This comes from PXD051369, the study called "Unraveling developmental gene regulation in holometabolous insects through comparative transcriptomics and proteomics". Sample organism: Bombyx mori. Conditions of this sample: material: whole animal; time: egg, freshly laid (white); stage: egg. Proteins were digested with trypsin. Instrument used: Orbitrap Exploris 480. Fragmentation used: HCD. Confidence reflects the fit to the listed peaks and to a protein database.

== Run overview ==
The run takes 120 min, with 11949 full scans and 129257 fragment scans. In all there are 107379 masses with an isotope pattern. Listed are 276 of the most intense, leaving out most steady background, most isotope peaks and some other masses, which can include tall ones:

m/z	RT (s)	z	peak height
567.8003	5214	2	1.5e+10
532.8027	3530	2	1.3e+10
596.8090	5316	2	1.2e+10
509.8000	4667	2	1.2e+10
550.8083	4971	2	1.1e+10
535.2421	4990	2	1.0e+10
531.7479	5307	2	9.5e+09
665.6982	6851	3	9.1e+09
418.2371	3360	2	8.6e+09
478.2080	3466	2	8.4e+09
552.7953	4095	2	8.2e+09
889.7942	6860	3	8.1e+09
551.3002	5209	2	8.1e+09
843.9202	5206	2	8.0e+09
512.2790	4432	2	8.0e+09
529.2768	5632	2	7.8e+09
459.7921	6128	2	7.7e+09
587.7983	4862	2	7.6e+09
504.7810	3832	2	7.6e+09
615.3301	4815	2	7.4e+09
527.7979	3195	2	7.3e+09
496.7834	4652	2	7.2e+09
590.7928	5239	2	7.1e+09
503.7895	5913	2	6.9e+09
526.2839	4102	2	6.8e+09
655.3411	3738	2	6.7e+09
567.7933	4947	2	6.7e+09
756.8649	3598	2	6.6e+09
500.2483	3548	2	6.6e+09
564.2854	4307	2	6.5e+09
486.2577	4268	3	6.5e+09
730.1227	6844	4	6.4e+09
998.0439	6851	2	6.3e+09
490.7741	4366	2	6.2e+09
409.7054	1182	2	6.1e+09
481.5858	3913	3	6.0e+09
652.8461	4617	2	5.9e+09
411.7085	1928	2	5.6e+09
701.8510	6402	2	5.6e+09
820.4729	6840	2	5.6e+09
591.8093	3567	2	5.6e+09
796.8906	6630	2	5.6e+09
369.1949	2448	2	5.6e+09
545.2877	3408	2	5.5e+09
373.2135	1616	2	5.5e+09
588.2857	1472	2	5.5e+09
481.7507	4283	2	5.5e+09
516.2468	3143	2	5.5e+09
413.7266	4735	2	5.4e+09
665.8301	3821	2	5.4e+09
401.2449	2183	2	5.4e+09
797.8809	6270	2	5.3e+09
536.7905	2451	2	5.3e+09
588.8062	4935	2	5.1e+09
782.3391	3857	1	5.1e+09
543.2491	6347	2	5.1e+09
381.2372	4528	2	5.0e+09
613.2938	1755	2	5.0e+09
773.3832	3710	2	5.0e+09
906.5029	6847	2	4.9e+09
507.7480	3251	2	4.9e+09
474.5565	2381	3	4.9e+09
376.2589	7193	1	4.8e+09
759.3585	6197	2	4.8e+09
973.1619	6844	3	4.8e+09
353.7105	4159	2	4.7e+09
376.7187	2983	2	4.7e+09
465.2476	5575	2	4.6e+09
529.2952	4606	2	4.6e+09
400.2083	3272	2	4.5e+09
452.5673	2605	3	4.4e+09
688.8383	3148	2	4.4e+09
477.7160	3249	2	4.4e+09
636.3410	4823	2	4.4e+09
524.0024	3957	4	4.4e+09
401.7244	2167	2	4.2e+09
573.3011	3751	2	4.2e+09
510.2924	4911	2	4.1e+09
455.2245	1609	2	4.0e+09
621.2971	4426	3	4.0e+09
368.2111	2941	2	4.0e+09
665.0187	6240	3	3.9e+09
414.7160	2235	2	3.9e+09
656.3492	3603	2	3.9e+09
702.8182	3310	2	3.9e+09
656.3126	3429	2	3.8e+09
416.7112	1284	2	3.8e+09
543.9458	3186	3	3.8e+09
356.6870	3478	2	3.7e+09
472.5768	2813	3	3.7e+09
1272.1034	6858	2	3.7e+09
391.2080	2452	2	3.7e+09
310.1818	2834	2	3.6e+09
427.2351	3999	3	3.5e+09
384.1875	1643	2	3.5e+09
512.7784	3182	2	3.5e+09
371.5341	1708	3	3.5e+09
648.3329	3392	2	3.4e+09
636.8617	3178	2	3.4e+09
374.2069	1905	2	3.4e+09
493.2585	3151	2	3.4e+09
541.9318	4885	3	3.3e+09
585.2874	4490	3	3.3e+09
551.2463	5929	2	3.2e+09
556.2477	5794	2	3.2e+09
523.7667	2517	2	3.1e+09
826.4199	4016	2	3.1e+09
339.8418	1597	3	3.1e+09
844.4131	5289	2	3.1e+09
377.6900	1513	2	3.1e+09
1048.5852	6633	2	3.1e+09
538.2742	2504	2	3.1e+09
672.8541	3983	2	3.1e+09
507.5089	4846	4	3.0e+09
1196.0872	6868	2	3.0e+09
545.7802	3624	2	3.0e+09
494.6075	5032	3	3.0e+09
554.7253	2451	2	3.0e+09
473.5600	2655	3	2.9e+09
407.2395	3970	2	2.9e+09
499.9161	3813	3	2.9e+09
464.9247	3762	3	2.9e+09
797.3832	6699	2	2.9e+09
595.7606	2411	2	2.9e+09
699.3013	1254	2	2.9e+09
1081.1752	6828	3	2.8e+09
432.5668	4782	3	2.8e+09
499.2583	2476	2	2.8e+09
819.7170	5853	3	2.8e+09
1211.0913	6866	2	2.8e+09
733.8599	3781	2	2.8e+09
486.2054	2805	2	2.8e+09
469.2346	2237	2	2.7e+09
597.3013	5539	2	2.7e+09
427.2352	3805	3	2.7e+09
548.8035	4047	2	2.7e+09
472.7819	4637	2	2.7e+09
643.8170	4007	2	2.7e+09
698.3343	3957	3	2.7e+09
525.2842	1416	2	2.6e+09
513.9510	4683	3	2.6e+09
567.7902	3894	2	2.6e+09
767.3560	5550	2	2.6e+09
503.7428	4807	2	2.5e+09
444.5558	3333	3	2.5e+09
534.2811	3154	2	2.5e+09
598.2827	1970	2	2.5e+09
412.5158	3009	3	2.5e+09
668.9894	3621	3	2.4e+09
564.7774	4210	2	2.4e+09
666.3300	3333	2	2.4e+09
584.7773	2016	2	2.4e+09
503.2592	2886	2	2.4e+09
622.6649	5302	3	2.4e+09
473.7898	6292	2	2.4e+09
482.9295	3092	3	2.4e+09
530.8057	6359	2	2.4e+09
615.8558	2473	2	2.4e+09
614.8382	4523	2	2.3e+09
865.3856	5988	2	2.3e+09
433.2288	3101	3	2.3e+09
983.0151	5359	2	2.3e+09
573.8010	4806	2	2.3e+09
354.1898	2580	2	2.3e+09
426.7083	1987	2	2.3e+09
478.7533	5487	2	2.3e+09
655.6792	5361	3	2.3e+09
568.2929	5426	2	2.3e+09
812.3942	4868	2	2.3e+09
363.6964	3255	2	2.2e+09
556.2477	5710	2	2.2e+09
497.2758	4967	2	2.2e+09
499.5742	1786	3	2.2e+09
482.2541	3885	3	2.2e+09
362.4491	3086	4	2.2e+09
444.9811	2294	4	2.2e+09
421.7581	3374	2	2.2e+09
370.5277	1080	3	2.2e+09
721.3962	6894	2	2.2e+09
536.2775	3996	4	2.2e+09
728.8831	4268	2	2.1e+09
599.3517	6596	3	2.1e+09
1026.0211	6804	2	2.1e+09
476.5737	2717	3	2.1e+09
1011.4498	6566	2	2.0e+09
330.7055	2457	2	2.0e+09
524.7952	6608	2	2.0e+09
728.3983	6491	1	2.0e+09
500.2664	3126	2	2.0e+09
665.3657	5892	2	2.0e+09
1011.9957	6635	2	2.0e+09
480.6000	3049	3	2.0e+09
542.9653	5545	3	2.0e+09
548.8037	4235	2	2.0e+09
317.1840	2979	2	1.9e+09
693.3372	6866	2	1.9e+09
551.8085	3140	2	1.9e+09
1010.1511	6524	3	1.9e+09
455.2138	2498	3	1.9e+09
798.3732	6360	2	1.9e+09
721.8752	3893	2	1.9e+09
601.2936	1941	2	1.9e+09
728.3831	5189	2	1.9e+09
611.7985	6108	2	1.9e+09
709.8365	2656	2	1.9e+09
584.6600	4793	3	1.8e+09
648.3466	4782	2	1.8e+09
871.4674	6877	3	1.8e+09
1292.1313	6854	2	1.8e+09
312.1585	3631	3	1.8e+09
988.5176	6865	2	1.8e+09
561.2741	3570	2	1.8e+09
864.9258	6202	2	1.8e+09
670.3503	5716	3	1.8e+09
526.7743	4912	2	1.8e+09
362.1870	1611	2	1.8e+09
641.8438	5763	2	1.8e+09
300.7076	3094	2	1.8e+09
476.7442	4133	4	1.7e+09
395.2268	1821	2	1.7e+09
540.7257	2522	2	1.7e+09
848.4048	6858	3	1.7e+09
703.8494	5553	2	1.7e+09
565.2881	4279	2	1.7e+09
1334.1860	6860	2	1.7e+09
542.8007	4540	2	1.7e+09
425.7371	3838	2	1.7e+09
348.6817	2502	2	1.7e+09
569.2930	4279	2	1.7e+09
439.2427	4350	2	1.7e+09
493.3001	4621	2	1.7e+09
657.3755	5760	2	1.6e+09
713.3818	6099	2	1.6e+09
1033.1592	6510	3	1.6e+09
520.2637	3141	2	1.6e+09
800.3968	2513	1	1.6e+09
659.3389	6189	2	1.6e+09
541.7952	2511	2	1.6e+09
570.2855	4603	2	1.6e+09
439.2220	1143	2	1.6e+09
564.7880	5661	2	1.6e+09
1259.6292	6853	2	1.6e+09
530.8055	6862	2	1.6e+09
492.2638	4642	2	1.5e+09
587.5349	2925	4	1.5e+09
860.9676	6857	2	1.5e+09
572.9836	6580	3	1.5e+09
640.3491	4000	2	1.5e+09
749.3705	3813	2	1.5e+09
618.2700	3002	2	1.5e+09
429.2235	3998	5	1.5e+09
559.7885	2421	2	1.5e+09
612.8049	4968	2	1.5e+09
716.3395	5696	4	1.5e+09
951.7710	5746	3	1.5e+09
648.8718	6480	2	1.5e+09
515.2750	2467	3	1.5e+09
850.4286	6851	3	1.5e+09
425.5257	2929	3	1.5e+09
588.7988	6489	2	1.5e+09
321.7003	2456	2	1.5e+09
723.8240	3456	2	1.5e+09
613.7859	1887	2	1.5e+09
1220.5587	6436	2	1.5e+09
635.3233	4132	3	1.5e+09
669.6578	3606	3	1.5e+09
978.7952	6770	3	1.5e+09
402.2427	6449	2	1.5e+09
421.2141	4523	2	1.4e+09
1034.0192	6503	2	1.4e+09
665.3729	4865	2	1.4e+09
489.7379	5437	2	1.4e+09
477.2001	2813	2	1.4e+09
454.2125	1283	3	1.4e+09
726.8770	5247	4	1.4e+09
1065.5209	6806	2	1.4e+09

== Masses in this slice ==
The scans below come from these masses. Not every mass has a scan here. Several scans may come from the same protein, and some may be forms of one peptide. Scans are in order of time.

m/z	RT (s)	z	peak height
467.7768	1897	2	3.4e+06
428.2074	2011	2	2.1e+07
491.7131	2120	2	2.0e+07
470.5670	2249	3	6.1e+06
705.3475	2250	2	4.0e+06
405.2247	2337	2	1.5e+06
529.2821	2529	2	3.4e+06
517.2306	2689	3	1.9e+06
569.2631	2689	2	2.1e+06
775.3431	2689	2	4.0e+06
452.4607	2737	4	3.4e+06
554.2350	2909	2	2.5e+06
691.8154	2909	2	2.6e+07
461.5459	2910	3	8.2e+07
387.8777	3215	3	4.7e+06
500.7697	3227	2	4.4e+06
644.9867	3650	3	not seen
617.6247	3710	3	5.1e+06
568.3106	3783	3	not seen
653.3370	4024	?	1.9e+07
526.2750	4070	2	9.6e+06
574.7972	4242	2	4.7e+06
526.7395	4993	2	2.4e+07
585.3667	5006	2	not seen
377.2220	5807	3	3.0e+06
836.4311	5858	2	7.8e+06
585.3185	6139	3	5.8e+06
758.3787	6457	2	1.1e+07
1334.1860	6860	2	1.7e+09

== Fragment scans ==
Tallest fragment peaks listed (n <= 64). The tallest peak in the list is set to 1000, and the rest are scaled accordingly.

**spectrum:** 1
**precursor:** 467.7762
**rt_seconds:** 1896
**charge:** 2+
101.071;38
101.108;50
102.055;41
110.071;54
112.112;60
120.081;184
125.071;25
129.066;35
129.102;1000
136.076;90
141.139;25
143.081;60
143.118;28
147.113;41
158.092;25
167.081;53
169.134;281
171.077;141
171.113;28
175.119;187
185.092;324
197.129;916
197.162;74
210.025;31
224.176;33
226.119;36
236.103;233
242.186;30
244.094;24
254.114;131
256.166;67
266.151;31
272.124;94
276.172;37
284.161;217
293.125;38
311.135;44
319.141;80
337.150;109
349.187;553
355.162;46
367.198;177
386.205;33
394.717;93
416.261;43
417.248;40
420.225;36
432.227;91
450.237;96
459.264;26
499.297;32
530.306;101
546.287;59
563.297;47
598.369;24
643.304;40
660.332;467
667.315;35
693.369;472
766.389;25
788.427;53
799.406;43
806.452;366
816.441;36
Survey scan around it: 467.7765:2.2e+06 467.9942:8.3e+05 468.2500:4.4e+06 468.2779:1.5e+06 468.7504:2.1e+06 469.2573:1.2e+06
First choice: KLYNQIR
Estimated confidence: high
Source protein: Peptidoglycan recognition protein (Q9XTN0)
Peak assignments:
imm(Q) 101.071
a1 101.108
imm(Y) 136.076
y1-NH3 158.092
y1 175.119
b2-H2O 224.176
b2 242.186
y3 416.261
precursor-NH3^2+ 459.264
y4 530.306
y5 693.369
y6 806.452
Looks chimeric with: FKNELER, 2+, precursor 468.25. Ions: b2 276.172, y3 417.248, y4 546.287, y5 660.332, y6 788.427

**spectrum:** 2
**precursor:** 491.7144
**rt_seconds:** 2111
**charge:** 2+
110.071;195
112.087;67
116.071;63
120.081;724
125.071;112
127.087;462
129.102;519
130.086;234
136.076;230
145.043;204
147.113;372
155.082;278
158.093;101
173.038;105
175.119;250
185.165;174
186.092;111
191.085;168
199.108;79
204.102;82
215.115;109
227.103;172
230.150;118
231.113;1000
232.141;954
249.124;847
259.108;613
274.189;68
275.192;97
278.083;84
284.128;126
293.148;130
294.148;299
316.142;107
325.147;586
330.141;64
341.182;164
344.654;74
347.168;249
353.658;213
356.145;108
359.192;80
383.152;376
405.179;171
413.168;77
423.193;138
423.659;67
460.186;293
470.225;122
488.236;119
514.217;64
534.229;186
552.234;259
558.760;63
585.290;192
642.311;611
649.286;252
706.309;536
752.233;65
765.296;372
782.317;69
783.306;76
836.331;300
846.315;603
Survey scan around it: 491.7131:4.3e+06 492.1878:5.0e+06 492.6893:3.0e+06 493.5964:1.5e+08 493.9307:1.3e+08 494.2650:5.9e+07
First choice: EFGPEEM[+15.9949]K
Estimated confidence: very high
Source protein: Fatty acid-binding protein, muscle (BmFABP1, Q2QEH2)
Peak assignments:
imm(F) 120.081
y1-H2O 129.102
y1-NH3 130.086
y1 147.113
y2-CH4SO 230.150
a2 249.124
b2-H2O 259.108
y5-CH4SO^2+ 293.148
y2 294.148
y5-H2O^2+ 316.142
y5^2+ 325.147
y6-H2O^2+ 344.654
y6^2+ 353.658
PEE internal 356.145
y3-CH4SO 359.192
y3-H2O 405.179
GPEE internal 413.168
y3 423.193
y4-CH4SO 488.236
y4-H2O 534.229
y4 552.234
y5-CH4SO 585.290
y6-CH4SO 642.311
y5 649.286
y6 706.309

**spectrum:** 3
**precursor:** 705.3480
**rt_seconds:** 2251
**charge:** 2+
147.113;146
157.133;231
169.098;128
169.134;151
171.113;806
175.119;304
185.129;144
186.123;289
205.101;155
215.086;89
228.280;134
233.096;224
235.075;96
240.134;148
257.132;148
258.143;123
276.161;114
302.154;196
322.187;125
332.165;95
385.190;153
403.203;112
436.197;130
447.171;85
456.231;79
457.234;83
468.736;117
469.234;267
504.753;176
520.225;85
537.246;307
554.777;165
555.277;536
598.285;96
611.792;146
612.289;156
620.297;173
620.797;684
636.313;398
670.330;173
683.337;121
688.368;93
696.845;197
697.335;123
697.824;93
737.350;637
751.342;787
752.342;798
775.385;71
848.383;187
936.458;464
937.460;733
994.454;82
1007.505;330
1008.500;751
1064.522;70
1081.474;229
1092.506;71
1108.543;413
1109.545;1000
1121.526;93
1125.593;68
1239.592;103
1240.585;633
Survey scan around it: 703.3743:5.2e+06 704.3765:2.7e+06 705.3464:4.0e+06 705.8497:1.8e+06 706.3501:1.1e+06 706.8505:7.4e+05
First choice: AVMTAK[+57.0215]DVTC[+57.0215]TR
Estimated confidence: high
Source protein: Fatty acid-binding protein, muscle (BmFABP1, Q2QEH2)
Peak assignments:
b2 171.113
y1 175.119
b3 302.154
VMT internal 332.165
b4-H2O 385.190
b4 403.203
y3 436.197
b5-H2O 456.231
y7^2+ 468.736
y4-NH3 520.225
y4 537.246
y9^2+ 554.777
y10-NH3^2+ 611.792
y10-NH3^2+ 13C 612.289
y10^2+ 620.297
y5 636.313
precursor-NH3^2+ 696.845
y6 751.342
y7 936.458
y8 1007.505
y9 1108.543
y10 1239.592

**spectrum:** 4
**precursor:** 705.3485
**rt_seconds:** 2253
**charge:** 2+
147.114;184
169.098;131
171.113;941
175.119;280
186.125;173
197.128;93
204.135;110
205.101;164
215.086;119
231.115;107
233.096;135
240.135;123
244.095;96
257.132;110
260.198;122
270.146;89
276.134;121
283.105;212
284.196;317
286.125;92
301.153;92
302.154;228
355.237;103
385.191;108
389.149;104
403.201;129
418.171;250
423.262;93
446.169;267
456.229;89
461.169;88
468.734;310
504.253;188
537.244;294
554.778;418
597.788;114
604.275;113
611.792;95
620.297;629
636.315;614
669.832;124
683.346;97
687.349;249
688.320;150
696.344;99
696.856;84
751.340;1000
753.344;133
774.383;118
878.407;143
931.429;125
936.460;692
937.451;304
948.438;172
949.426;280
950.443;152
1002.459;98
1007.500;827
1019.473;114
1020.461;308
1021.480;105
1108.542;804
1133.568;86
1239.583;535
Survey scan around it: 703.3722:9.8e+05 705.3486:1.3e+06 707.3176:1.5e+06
The same precursor as scan 3 and at about the same time. Shared peaks include scan 3's y6, y7, y7^2+, y8, y9, y9^2+, y10 and y10^2+.
First choice: AVMTAK[+57.0215]DVTC[+57.0215]TR
Estimated confidence: high
Source protein: Fatty acid-binding protein, muscle (BmFABP1, Q2QEH2)
Peak assignments:
b2 171.113
y1 175.119
MT-CO internal 205.101
MT-H2O internal 215.086
VM internal 231.115
MT internal 233.096
K[+57.0215]D internal 301.153
b3 302.154
b4-H2O 385.191
b4 403.201
b5-H2O 456.229
y7^2+ 468.734
y8^2+ 504.253
y4 537.244
y9^2+ 554.778
y10^2+ 620.297
y5 636.315
y11^2+ 669.832
precursor-H2O^2+ 696.344
y6 751.340
b7 774.383
y7 936.460
y8 1007.500
y9 1108.542
y10 1239.583

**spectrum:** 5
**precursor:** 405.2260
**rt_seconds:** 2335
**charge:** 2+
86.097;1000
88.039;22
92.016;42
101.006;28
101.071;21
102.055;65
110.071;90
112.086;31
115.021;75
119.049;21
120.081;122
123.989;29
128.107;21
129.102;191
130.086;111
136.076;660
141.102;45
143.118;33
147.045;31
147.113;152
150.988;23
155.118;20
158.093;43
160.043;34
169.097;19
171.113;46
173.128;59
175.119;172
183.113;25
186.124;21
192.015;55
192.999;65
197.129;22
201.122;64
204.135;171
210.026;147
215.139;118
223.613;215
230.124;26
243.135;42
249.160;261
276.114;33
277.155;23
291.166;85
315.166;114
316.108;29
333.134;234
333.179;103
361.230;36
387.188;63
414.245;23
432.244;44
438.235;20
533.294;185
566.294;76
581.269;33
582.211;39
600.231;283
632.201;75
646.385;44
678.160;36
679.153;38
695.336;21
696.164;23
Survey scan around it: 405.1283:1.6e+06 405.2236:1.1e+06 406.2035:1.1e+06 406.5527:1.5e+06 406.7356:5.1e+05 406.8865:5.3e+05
First choice: YITVEGK
Estimated confidence: high
Source protein: Small heat shock protein 27.4 (101742822, H9J8I1)
Peak assignments:
imm(L/I) 86.097
imm(E) 102.055
y1-H2O 129.102
y1-NH3 130.086
imm(Y) 136.076
y1 147.113
TV-CO internal 173.128
TV-H2O internal 183.113
y2-H2O 186.124
IT-H2O internal 197.129
TV internal 201.122
y2 204.135
IT internal 215.139
a2 249.160
b2 277.155
y3-H2O 315.166
y3 333.179
TVEG internal 387.188
y4 432.244
y5 533.294

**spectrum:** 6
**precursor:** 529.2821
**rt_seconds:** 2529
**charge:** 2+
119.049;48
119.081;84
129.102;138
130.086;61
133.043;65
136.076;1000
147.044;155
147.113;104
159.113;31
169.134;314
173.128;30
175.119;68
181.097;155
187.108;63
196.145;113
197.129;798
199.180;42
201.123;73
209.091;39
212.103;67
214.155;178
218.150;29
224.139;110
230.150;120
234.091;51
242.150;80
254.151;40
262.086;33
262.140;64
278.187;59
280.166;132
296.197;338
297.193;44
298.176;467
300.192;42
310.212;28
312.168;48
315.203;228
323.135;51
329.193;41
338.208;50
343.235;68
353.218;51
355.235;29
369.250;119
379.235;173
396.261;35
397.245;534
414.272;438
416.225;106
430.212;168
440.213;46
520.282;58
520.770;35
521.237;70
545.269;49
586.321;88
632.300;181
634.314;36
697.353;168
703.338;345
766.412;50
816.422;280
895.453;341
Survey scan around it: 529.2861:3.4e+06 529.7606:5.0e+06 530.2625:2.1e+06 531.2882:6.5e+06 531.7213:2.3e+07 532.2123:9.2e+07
First choice: QLIASESPGR
Estimated confidence: high
Source protein: Peptidoglycan recognition protein (Q9XTN0)
Peak assignments:
y1 175.119
a2 214.155
b2-H2O 224.139
b2 242.150
y3-NH3 312.168
y3 329.193
b3-NH3 338.208
b3 355.235
y4 416.225
precursor-H2O^2+ 520.282
precursor-NH3^2+ 520.770
y5 545.269
y6 632.300
y7 703.338
y8 816.422

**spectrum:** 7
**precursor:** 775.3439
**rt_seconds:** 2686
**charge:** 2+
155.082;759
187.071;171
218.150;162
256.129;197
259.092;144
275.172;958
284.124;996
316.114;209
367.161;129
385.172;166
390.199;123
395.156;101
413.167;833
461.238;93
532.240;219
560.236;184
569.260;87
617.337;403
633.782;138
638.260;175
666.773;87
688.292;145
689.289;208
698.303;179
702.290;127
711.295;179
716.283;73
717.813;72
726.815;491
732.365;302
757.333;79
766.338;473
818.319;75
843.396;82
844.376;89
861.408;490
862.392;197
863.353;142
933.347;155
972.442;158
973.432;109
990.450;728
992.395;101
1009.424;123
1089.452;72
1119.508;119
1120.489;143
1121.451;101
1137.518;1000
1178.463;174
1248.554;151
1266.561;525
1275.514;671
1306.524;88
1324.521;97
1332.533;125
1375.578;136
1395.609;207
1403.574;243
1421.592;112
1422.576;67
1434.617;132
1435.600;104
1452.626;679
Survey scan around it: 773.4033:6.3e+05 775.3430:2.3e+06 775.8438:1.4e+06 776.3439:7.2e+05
First choice: PGEEFEEDRADGAK
Estimated confidence: very high
Source protein: Fatty acid-binding protein, muscle (BmFABP1, Q2QEH2)
Peak assignments:
b2 155.082
GE internal 187.071
y2 218.150
a3 256.129
EE internal 259.092
y3 275.172
b3 284.124
GEE internal 316.114
a4 385.172
y4 390.199
b4-H2O 395.156
b4 413.167
y5 461.238
a5 532.240
b5 560.236
y10^2+ 569.260
y6 617.337
y11^2+ 633.782
b11^2+ 638.260
b12^2+ 666.773
y12^2+ 698.303
b13^2+ 702.290
y13-H2O^2+ 717.813
y13^2+ 726.815
y7 732.365
precursor-H2O^2+ 766.338
b7 818.319
y8-H2O 843.396
y8-NH3 844.376
y8 861.408
b8 933.347
y9-H2O 972.442
y9-NH3 973.432
y9 990.450
b9 1089.452
y10-H2O 1119.508
y10-NH3 1120.489
y10 1137.518
y11-H2O 1248.554
y11 1266.561
b11 1275.514
b12 1332.533
a13 1375.578
y12 1395.609
b13 1403.574
y13-H2O 1434.617
y13-NH3 1435.600
y13 1452.626

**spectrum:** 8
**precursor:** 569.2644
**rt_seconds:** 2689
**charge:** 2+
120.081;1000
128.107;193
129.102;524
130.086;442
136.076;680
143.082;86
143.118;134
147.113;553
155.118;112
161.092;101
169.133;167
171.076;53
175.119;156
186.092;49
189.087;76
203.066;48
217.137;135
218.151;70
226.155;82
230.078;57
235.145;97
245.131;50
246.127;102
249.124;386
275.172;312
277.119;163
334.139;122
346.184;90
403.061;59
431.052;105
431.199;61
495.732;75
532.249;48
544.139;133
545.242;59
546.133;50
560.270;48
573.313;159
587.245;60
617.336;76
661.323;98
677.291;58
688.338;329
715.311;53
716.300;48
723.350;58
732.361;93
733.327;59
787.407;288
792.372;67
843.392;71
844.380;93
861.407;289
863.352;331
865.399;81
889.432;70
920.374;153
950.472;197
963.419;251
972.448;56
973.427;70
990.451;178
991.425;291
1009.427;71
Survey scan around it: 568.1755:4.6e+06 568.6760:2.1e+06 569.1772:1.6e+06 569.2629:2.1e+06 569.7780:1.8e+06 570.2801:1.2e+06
Against scan 7, the neutral mass is about 412.16 Da lighter. The two peak together, so the shorter may have broken off the longer in the ion source. Recurring here: that scan's y2, y3, y6, y7, y8 and y9. Moved by the same mass: that scan's b9 to 677.291 (b5 here), b11 to 863.352 (b7 here), b12 to 920.374 (b8 here), b13 to 991.425 (b9 here).
First choice: FEEDRADGAK
Estimated confidence: very high
Source protein: Fatty acid-binding protein, muscle (BmFABP1, Q2QEH2)
Peak assignments:
imm(F) 120.081
y1-H2O 129.102
y1-NH3 130.086
y1 147.113
y2 218.151
a2 249.124
y3 275.172
b2 277.119
y9^2+ 495.732
y6 617.336
b5 677.291
y7 732.361
y8-H2O 843.392
y8-NH3 844.380
y8 861.407
b7 863.352
b8 920.374
a9 963.419
y9-H2O 972.448
y9-NH3 973.427
y9 990.451
b9 991.425

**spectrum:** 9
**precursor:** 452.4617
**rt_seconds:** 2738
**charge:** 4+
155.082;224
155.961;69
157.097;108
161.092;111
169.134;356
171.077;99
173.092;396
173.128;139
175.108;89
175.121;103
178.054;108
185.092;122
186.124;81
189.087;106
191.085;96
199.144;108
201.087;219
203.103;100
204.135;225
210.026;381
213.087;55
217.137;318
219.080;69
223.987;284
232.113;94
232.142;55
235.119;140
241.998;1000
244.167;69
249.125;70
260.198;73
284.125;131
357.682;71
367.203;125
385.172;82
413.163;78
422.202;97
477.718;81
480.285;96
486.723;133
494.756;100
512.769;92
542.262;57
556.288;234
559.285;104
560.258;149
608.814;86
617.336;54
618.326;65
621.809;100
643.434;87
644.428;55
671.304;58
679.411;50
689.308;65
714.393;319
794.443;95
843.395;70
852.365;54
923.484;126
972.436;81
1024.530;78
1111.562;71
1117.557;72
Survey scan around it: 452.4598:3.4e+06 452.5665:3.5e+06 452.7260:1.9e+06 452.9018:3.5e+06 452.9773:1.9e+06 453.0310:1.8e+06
First choice: FKPGEEFEED[-18.0106]RADGAK
Estimated confidence: very low
Source protein: Fatty acid-binding protein, muscle (BmFABP1, Q2QEH2), if the peptide is right
Peak assignments:
y7^2+ 357.682
y8^2+ 422.202
y9-H2O^2+ 477.718
y9^2+ 486.723
b5-NH3 542.262
b5 559.285
y10^2+ 560.258
y6 617.336
b6-NH3 671.304
y8 843.395
y9 972.436

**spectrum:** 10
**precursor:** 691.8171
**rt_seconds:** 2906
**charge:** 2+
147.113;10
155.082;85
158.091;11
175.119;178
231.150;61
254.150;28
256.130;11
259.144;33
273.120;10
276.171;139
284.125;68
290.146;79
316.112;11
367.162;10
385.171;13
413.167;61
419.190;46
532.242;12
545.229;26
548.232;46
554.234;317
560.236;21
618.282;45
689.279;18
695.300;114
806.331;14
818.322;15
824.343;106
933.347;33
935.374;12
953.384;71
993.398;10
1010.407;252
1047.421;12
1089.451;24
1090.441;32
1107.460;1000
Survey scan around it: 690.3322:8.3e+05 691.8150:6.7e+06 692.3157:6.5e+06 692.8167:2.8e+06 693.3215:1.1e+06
First choice: FKPGEEFEEDR
Estimated confidence: very high
Source protein: Fatty acid-binding protein, muscle (BmFABP1, Q2QEH2)
Peak assignments:
PG internal 155.082
y1-NH3 158.091
y1 175.119
b2-NH3 259.144
y2-NH3 273.120
b2 276.171
PGE internal 284.125
y2 290.146
GEE internal 316.112
PGEE internal 413.167
y3 419.190
y9-H2O^2+ 545.229
y4 548.232
y9^2+ 554.234
PGEEF internal 560.236
y10^2+ 618.282
PGEEFE internal 689.279
y5 695.300
y6-H2O 806.331
y6 824.343
y7-H2O 935.374
y7 953.384
y8 1010.407
y9-H2O 1089.451
y9-NH3 1090.441
y9 1107.460

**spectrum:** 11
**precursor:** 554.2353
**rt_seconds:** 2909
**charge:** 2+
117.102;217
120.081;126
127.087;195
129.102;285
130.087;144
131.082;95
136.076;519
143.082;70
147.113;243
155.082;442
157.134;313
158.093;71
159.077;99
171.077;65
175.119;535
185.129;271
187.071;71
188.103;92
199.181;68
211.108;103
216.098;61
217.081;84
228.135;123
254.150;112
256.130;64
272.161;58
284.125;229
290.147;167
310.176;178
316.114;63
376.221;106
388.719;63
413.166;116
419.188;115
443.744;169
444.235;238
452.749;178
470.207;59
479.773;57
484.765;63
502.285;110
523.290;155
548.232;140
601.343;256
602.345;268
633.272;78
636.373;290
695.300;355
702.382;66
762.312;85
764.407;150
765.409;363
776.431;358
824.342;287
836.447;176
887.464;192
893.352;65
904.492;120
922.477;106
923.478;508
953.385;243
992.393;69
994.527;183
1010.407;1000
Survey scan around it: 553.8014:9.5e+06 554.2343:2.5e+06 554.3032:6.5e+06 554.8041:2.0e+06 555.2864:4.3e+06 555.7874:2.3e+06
Compared with scan 10, the neutral mass is about 275.16 Da lighter. Recurring here: scan 10's y1, y2, y3, y4, y5, y6, y7 and y8.
First choice: PGEEFEEDR
Estimated confidence: very high
Source protein: Fatty acid-binding protein, muscle (BmFABP1, Q2QEH2)
Peak assignments:
imm(F) 120.081
a2 127.087
b2 155.082
y1-NH3 158.093
y1 175.119
a3 256.130
b3 284.125
y2 290.147
GEE internal 316.114
b4 413.166
y3 419.188
y4 548.232
y5 695.300
y6 824.342
y7 953.385
y8-H2O 992.393
y8 1010.407

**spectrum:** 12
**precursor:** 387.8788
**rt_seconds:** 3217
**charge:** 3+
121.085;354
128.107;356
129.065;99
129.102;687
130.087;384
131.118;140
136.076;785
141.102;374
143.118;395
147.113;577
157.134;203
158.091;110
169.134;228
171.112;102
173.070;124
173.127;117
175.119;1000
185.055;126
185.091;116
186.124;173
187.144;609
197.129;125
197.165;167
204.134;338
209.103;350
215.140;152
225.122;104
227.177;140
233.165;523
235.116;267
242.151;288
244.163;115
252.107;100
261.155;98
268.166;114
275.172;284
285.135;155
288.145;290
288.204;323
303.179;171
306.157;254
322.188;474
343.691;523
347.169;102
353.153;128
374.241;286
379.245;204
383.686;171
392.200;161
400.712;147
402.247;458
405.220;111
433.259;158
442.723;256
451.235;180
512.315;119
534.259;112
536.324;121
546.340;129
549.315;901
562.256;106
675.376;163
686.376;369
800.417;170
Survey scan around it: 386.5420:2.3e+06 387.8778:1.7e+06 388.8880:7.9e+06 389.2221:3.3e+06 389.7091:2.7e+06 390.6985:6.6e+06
First choice: FLTNHFVQR
Estimated confidence: very high
Source protein: Small heat shock protein 27.4 (101742822, H9J8I1)
Peak assignments:
y1-NH3 158.091
y1 175.119
a2 233.165
y2 303.179
y5^2+ 343.691
y6-NH3^2+ 392.200
y6^2+ 400.712
y3 402.247
y7-NH3^2+ 442.723
y7^2+ 451.235
y4 549.315
y5 686.376
y6 800.417

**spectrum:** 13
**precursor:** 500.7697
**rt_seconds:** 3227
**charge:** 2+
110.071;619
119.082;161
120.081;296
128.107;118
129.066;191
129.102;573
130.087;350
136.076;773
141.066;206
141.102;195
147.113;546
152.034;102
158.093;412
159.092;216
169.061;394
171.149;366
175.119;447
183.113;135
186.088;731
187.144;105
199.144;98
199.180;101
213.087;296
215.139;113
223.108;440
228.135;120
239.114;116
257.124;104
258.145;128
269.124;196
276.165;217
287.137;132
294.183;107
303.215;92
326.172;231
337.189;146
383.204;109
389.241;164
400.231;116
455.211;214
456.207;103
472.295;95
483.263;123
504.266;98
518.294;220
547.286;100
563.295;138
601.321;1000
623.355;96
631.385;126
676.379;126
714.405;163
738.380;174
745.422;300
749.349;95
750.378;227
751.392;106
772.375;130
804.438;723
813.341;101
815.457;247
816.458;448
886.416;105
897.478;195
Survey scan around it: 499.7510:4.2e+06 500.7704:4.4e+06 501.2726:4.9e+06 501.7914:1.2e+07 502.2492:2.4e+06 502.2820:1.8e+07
First choice: GQTLPDIEK
Estimated confidence: very high
Source protein: Lysozyme (A0A8R2C9T3)
Peak assignments:
y1-H2O 129.102
y1-NH3 130.087
y1 147.113
a2 158.093
b2-NH3 169.061
b2 186.088
y2-H2O 258.145
b3-H2O 269.124
b3 287.137
LPD internal 326.172
y3 389.241
PDIE internal 455.211
y4 504.266
y5 601.321
y6 714.405
y7 815.457
Looks chimeric with: NAANILETR, 2+, precursor 501.27. Ions: y1 175.119, b3 257.124, y4 518.294, y6 745.422, y7 816.458

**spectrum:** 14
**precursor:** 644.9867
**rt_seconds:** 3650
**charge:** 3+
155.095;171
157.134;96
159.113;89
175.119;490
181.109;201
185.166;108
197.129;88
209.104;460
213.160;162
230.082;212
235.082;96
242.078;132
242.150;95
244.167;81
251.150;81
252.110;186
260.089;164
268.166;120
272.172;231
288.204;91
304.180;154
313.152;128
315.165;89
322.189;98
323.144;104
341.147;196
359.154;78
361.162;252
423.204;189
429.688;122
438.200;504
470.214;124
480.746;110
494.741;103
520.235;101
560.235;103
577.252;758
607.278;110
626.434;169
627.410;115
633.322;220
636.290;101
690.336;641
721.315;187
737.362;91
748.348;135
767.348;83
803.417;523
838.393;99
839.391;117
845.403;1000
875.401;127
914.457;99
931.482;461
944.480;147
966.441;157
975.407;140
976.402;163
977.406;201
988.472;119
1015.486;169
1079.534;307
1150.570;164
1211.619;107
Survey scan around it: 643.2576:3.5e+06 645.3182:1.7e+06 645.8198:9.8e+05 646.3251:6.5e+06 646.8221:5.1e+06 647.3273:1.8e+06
First choice: NHAFHNPGLVPDEELSR isolated at M+1
Estimated confidence: very high
Source protein: Uncharacterized protein (A0A8R2R8K7)
Peak assignments:
y1 175.119
b2-NH3 235.082
b2 252.110
PGL internal 268.166
b3 323.144
b6^2+ 361.162
y7^2+ 423.204
b8-NH3^2+ 429.688
b8^2+ 438.200
b4 470.214
b9^2+ 494.741
b5 607.278
y5 633.322
b6 721.315
y6 748.348
y7 845.403
b8 875.401
y8 944.480
b9 988.472
y11 1211.619

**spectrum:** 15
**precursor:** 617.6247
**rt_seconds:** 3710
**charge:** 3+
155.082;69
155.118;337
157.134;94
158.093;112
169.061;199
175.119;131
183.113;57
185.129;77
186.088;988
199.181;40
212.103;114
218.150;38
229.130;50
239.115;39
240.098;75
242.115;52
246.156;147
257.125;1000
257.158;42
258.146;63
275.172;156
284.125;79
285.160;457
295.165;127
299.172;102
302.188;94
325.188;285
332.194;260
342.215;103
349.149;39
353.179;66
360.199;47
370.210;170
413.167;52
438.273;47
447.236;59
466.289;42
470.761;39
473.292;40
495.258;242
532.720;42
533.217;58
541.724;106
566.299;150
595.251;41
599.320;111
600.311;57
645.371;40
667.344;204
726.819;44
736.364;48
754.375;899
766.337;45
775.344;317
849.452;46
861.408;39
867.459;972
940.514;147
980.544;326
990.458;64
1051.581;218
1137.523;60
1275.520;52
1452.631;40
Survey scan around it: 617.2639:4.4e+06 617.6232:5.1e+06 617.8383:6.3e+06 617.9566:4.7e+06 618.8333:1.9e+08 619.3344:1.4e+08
First choice: [+26.0157]-FKPGEEFEEDRADGAK
Estimated confidence: very low
Source protein: Fatty acid-binding protein, muscle (BmFABP1, Q2QEH2), if the peptide is right
Peak assignments:
y2 218.150
y3-NH3 258.146
y3 275.172
b2-NH3 285.160
b2 302.188
y6-H2O 599.320
y6-NH3 600.311
y13^2+ 726.819
y14-H2O^2+ 766.337
y14^2+ 775.344
b7 861.408
b8 990.458
y10 1137.523
y13 1452.631

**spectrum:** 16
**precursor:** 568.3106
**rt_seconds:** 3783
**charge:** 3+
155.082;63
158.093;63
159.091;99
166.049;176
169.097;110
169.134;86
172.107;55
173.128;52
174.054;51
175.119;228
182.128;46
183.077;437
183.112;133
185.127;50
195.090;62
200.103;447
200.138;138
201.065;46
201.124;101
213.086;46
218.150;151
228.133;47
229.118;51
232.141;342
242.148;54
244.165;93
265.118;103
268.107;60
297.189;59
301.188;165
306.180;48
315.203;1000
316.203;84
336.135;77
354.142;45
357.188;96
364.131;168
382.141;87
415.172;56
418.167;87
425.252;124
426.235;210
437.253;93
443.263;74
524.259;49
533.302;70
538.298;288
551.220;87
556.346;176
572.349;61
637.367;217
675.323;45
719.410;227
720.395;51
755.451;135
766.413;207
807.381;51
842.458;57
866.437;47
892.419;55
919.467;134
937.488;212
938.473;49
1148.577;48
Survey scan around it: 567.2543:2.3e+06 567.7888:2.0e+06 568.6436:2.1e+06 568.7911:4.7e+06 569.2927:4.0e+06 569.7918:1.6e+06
First choice: QVQKAPDGLEVTYVR
Estimated confidence: very high
Source protein: Fatty acid-binding protein, muscle (BmFABP1, Q2QEH2)
Peak assignments:
y1-NH3 158.093
y1 175.119
a2 200.138
b2 228.133
y3 437.253
y4 538.298
y5 637.367
y6 766.413
y10 1148.577

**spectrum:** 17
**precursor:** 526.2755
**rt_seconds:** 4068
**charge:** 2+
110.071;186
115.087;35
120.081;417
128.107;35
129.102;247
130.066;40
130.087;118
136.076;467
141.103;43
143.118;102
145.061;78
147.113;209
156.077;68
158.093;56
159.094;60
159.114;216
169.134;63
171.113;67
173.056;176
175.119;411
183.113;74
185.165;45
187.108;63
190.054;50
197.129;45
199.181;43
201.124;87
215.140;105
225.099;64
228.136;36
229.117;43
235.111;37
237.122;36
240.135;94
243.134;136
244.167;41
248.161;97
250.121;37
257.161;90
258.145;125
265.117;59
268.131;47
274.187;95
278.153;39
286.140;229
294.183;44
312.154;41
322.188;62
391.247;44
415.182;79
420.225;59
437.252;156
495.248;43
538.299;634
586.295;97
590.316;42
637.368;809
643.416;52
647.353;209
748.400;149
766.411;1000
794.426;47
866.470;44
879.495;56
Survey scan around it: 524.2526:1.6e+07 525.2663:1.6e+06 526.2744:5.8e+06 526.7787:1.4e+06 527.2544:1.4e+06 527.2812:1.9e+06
Against scan 16, the neutral mass is about 651.37 Da lighter. Shared peaks include that scan's y1, y3, y4, y5 and y6.
First choice: DGLEVTYVR
Estimated confidence: very high
Source protein: Fatty acid-binding protein, muscle (BmFABP1, Q2QEH2)
Peak assignments:
imm(Y) 136.076
GL-CO internal 143.118
a2 145.061
y1-NH3 158.093
GL internal 171.113
b2 173.056
y1 175.119
VT-H2O internal 183.113
VT internal 201.124
LE-CO internal 215.140
EV internal 229.117
TY-CO internal 237.122
LE internal 243.134
y2-NH3 257.161
a3 258.145
TY internal 265.117
b3-H2O 268.131
y2 274.187
b3 286.140
b4 415.182
y3-NH3 420.225
y3 437.252
y4 538.299
y5 637.368
y6-H2O 748.400
y6 766.411
y7 879.495

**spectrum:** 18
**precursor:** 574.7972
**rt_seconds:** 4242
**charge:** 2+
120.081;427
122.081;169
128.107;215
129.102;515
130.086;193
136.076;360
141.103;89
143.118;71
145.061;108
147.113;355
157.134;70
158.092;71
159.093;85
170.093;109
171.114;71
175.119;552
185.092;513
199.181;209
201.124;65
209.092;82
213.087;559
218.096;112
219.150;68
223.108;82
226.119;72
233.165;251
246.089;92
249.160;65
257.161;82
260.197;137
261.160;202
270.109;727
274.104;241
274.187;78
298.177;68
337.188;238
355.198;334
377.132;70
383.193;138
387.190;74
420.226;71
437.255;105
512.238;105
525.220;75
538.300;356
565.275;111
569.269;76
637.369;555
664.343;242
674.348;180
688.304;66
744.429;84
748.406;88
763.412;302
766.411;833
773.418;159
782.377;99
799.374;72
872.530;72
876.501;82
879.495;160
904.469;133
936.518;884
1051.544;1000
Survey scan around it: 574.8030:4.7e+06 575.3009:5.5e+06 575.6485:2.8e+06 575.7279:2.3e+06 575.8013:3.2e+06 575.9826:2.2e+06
Against scan 17, the neutral mass is about 97.04 Da heavier. Shared peaks include scan 17's y1, y2, y3, y4, y5, y6 and y7. Shifted by that mass: that scan's b3 to 383.193 (b4 here), b4 to 512.238 (b5 here).
First choice: PDGLEVTYVR
Estimated confidence: high
Source protein: Fatty acid-binding protein, muscle (BmFABP1, Q2QEH2)
Peak assignments:
imm(Y) 136.076
GL-CO internal 143.118
y1-NH3 158.092
GL internal 171.114
y1 175.119
a2 185.092
VT internal 201.124
b2 213.087
y2-NH3 257.161
b3 270.109
y2 274.187
a4 355.198
b4 383.193
y3-NH3 420.226
y3 437.255
b5 512.238
y4 538.300
y5 637.369
y6-H2O 748.406
y6 766.411
y7 879.495
y8 936.518
y9 1051.544

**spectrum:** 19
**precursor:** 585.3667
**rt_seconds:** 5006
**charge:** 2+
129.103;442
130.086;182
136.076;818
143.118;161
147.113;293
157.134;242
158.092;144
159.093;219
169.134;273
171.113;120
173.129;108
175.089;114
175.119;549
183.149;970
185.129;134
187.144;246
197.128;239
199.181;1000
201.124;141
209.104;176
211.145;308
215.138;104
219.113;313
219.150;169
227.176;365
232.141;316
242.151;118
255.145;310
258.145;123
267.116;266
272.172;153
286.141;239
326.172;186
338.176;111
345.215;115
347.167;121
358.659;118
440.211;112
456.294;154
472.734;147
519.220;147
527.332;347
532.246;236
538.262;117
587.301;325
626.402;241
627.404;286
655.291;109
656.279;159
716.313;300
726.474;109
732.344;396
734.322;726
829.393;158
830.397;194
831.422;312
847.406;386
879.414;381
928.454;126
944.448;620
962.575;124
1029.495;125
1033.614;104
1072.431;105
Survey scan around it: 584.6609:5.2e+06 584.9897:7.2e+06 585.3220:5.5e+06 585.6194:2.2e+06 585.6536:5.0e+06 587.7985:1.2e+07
First choice: no confident match

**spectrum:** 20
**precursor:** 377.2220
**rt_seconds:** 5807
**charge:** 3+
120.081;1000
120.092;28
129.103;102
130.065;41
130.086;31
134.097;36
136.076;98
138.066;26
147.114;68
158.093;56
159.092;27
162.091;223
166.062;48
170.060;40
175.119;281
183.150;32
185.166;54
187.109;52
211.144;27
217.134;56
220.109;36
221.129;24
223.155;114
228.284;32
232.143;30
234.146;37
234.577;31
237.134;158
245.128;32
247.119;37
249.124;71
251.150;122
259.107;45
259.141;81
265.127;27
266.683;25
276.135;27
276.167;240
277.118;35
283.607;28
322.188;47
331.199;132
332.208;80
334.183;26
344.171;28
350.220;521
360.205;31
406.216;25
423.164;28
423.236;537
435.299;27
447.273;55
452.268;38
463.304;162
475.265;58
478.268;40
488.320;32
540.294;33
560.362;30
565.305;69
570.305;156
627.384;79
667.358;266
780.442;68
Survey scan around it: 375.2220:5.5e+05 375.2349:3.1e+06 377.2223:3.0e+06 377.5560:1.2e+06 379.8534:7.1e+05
First choice: LVHLPFFTR
Estimated confidence: very high
Source protein: Plus3 domain-containing protein (A0A8R2AIQ7)
Peak assignments:
imm(F) 120.081
y1-NH3 158.093
y1 175.119
LP-CO internal 183.150
a2 185.166
LP internal 211.144
PF-CO internal 217.134
FT-CO internal 221.129
HL-CO internal 223.155
VH internal 237.134
PF internal 245.128
FT internal 249.124
HL internal 251.150
y2-NH3 259.141
y2 276.167
b3-H2O 332.208
y5^2+ 334.183
b3 350.220
y3 423.236
VHLP internal 447.273
b4 463.304
b5 560.362
y4 570.305
y5 667.358
y6 780.442

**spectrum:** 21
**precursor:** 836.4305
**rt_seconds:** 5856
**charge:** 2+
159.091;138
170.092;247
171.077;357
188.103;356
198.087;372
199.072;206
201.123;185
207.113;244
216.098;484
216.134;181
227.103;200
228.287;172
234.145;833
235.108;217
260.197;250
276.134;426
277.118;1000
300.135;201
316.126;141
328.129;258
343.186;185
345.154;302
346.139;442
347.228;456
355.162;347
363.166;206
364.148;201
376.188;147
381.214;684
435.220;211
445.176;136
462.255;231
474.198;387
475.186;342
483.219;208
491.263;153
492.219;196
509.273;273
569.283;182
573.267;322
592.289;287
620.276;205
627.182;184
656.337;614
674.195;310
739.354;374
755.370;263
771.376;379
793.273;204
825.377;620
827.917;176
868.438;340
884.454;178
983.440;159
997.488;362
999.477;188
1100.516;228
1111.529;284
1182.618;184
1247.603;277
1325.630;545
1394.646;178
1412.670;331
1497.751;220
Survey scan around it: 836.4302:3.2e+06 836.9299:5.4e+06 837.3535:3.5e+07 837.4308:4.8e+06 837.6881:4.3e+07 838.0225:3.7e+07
First choice: RWPEWLENVDSIK
Estimated confidence: very high
Source protein: Peptidoglycan recognition protein (Q9XTN0)
Peak assignments:
imm(W) 159.091
y2 260.197
b2 343.186
y3 347.228
y4 462.255
b4 569.283
y11-H2O^2+ 656.337
b5 755.370
precursor-NH3^2+ 827.917
b6 868.438
b7 997.488
b8 1111.529
b10 1325.630
b11-H2O 1394.646
b11 1412.670
y12-H2O 1497.751

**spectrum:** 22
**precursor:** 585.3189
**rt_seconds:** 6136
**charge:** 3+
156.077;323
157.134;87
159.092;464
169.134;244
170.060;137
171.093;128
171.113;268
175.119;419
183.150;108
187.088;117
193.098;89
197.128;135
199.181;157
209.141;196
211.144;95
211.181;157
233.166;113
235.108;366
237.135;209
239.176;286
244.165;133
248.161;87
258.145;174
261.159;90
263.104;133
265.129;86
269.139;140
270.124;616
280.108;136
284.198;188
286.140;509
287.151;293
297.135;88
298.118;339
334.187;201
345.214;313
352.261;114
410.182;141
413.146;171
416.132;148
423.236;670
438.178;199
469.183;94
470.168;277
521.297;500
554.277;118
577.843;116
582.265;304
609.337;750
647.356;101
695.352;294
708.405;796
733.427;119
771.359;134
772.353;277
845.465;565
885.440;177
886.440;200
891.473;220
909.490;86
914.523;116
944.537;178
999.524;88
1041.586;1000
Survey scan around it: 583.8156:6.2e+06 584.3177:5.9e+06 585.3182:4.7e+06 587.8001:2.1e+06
First choice: QWDGLIPVHVSYLAR
Estimated confidence: very high
Source protein: Peptidoglycan recognition protein (Q9XTN0)
Peak assignments:
imm(W) 159.092
PV-CO internal 169.134
GL internal 171.113
y1 175.119
IP-CO internal 183.150
PV internal 197.128
VH-CO internal 209.141
IP internal 211.144
VH internal 237.135
GLI internal 284.198
DGL internal 286.140
a2 287.151
b2-H2O 297.135
b2-NH3 298.118
PVH internal 334.187
b3-NH3 413.146
y7^2+ 423.236
b4-H2O 469.183
b4-NH3 470.168
y9^2+ 521.297
y10^2+ 577.843
b5-H2O 582.265
y5 609.337
b6-H2O 695.352
y6 708.405
y7 845.465
b8-H2O 891.473
b8 909.490
y8 944.537
y9 1041.586

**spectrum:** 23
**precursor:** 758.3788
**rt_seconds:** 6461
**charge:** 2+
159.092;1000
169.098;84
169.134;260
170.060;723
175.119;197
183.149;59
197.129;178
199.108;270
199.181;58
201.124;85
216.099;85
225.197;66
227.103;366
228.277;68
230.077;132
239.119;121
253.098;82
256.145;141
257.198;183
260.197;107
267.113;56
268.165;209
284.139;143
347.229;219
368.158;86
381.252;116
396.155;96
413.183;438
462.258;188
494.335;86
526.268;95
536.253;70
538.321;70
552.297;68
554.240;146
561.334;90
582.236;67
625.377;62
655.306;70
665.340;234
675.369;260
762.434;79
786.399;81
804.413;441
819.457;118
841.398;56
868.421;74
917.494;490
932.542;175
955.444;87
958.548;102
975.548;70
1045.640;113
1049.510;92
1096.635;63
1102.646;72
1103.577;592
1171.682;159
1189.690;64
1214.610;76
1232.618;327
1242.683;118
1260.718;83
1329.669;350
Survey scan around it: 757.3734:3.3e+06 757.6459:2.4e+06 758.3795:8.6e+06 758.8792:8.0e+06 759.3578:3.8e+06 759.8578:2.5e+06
Compared with scan 21, this peptide measures about 156.10 Da lighter. Recurring here: scan 21's y2, y3 and y4. Moved by the same mass: that scan's b4 to 413.183 (b3 here), b7 to 841.398 (b6 here), b8 to 955.444 (b7 here).
First choice: WPEWLENVDSIK
Estimated confidence: very high
Source protein: Peptidoglycan recognition protein (Q9XTN0)
Peak assignments:
imm(W) 159.092
PE-CO internal 199.108
SI internal 201.124
PE internal 227.103
a2 256.145
y2 260.197
b2 284.139
y3 347.229
b3 413.183
y4 462.258
PEWL internal 526.268
y9^2+ 552.297
y5 561.334
y11^2+ 665.340
y6 675.369
y7-H2O 786.399
y7 804.413
b6 841.398
y8 917.494
b7 955.444
y9 1103.577
y10-H2O 1214.610
y10 1232.618
y11 1329.669

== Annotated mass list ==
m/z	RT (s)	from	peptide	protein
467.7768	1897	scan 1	KLYNQIR	Peptidoglycan recognition protein (Q9XTN0)
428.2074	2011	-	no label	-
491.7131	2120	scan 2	EFGPEEM[+15.9949]K	BmFABP1
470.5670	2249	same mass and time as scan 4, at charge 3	AVMTAK[+57.0215]DVTC[+57.0215]TR	BmFABP1
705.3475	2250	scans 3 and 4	AVMTAK[+57.0215]DVTC[+57.0215]TR	BmFABP1
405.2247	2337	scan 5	YITVEGK	Small heat shock protein 27.4 (H9J8I1)
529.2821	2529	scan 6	QLIASESPGR	Peptidoglycan recognition protein (Q9XTN0)
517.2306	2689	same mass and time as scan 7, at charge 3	PGEEFEEDRADGAK	BmFABP1
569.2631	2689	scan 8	FEEDRADGAK	BmFABP1
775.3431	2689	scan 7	PGEEFEEDRADGAK	BmFABP1
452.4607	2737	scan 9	FKPGEEFEED[-18.0106]RADGAK (only a guess)	BmFABP1, if the peptide is right
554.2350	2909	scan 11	PGEEFEEDR	BmFABP1
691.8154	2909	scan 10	FKPGEEFEEDR	BmFABP1
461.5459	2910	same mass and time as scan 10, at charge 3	FKPGEEFEEDR	BmFABP1
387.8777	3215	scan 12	FLTNHFVQR	Small heat shock protein 27.4 (H9J8I1)
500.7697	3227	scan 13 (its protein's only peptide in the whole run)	GQTLPDIEK	Lysozyme (A0A8R2C9T3) (rests on one peptide)
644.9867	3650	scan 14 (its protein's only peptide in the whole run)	NHAFHNPGLVPDEELSR isolated at M+1	Uncharacterized protein (A0A8R2R8K7) (rests on one peptide)
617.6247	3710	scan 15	[+26.0157]-FKPGEEFEEDRADGAK (only a guess)	BmFABP1, if the peptide is right
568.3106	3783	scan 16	QVQKAPDGLEVTYVR	BmFABP1
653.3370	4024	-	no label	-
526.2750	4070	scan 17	DGLEVTYVR	BmFABP1
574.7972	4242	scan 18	PDGLEVTYVR	BmFABP1
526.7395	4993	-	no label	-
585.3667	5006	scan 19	no label	-
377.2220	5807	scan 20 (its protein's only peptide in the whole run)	LVHLPFFTR	Plus3 domain-containing protein (A0A8R2AIQ7) (rests on one peptide)
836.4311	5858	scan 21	RWPEWLENVDSIK	Peptidoglycan recognition protein (Q9XTN0)
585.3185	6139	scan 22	QWDGLIPVHVSYLAR	Peptidoglycan recognition protein (Q9XTN0)
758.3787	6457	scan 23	WPEWLENVDSIK	Peptidoglycan recognition protein (Q9XTN0)
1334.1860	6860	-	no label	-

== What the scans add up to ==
- Scans 1, 6, 21, 22 and 23: 5 peptides of Peptidoglycan recognition protein (Q9XTN0). These scans cover residues 32-46 and 165-194 of its 196 residues.
- Scans 2, 3, 4, 7, 8, 10, 11, 16, 17 and 18: 9 peptides of Fatty acid-binding protein, muscle (BmFABP1, Q2QEH2). These scans cover residues 64-79 and 93-127 of its 132 residues. Scans 9 and 15 may belong here too.
- Scans 5 and 12: 2 peptides of Small heat shock protein 27.4 (101742822, H9J8I1). These scans cover residues 97-103 and 113-121 of its 246 residues.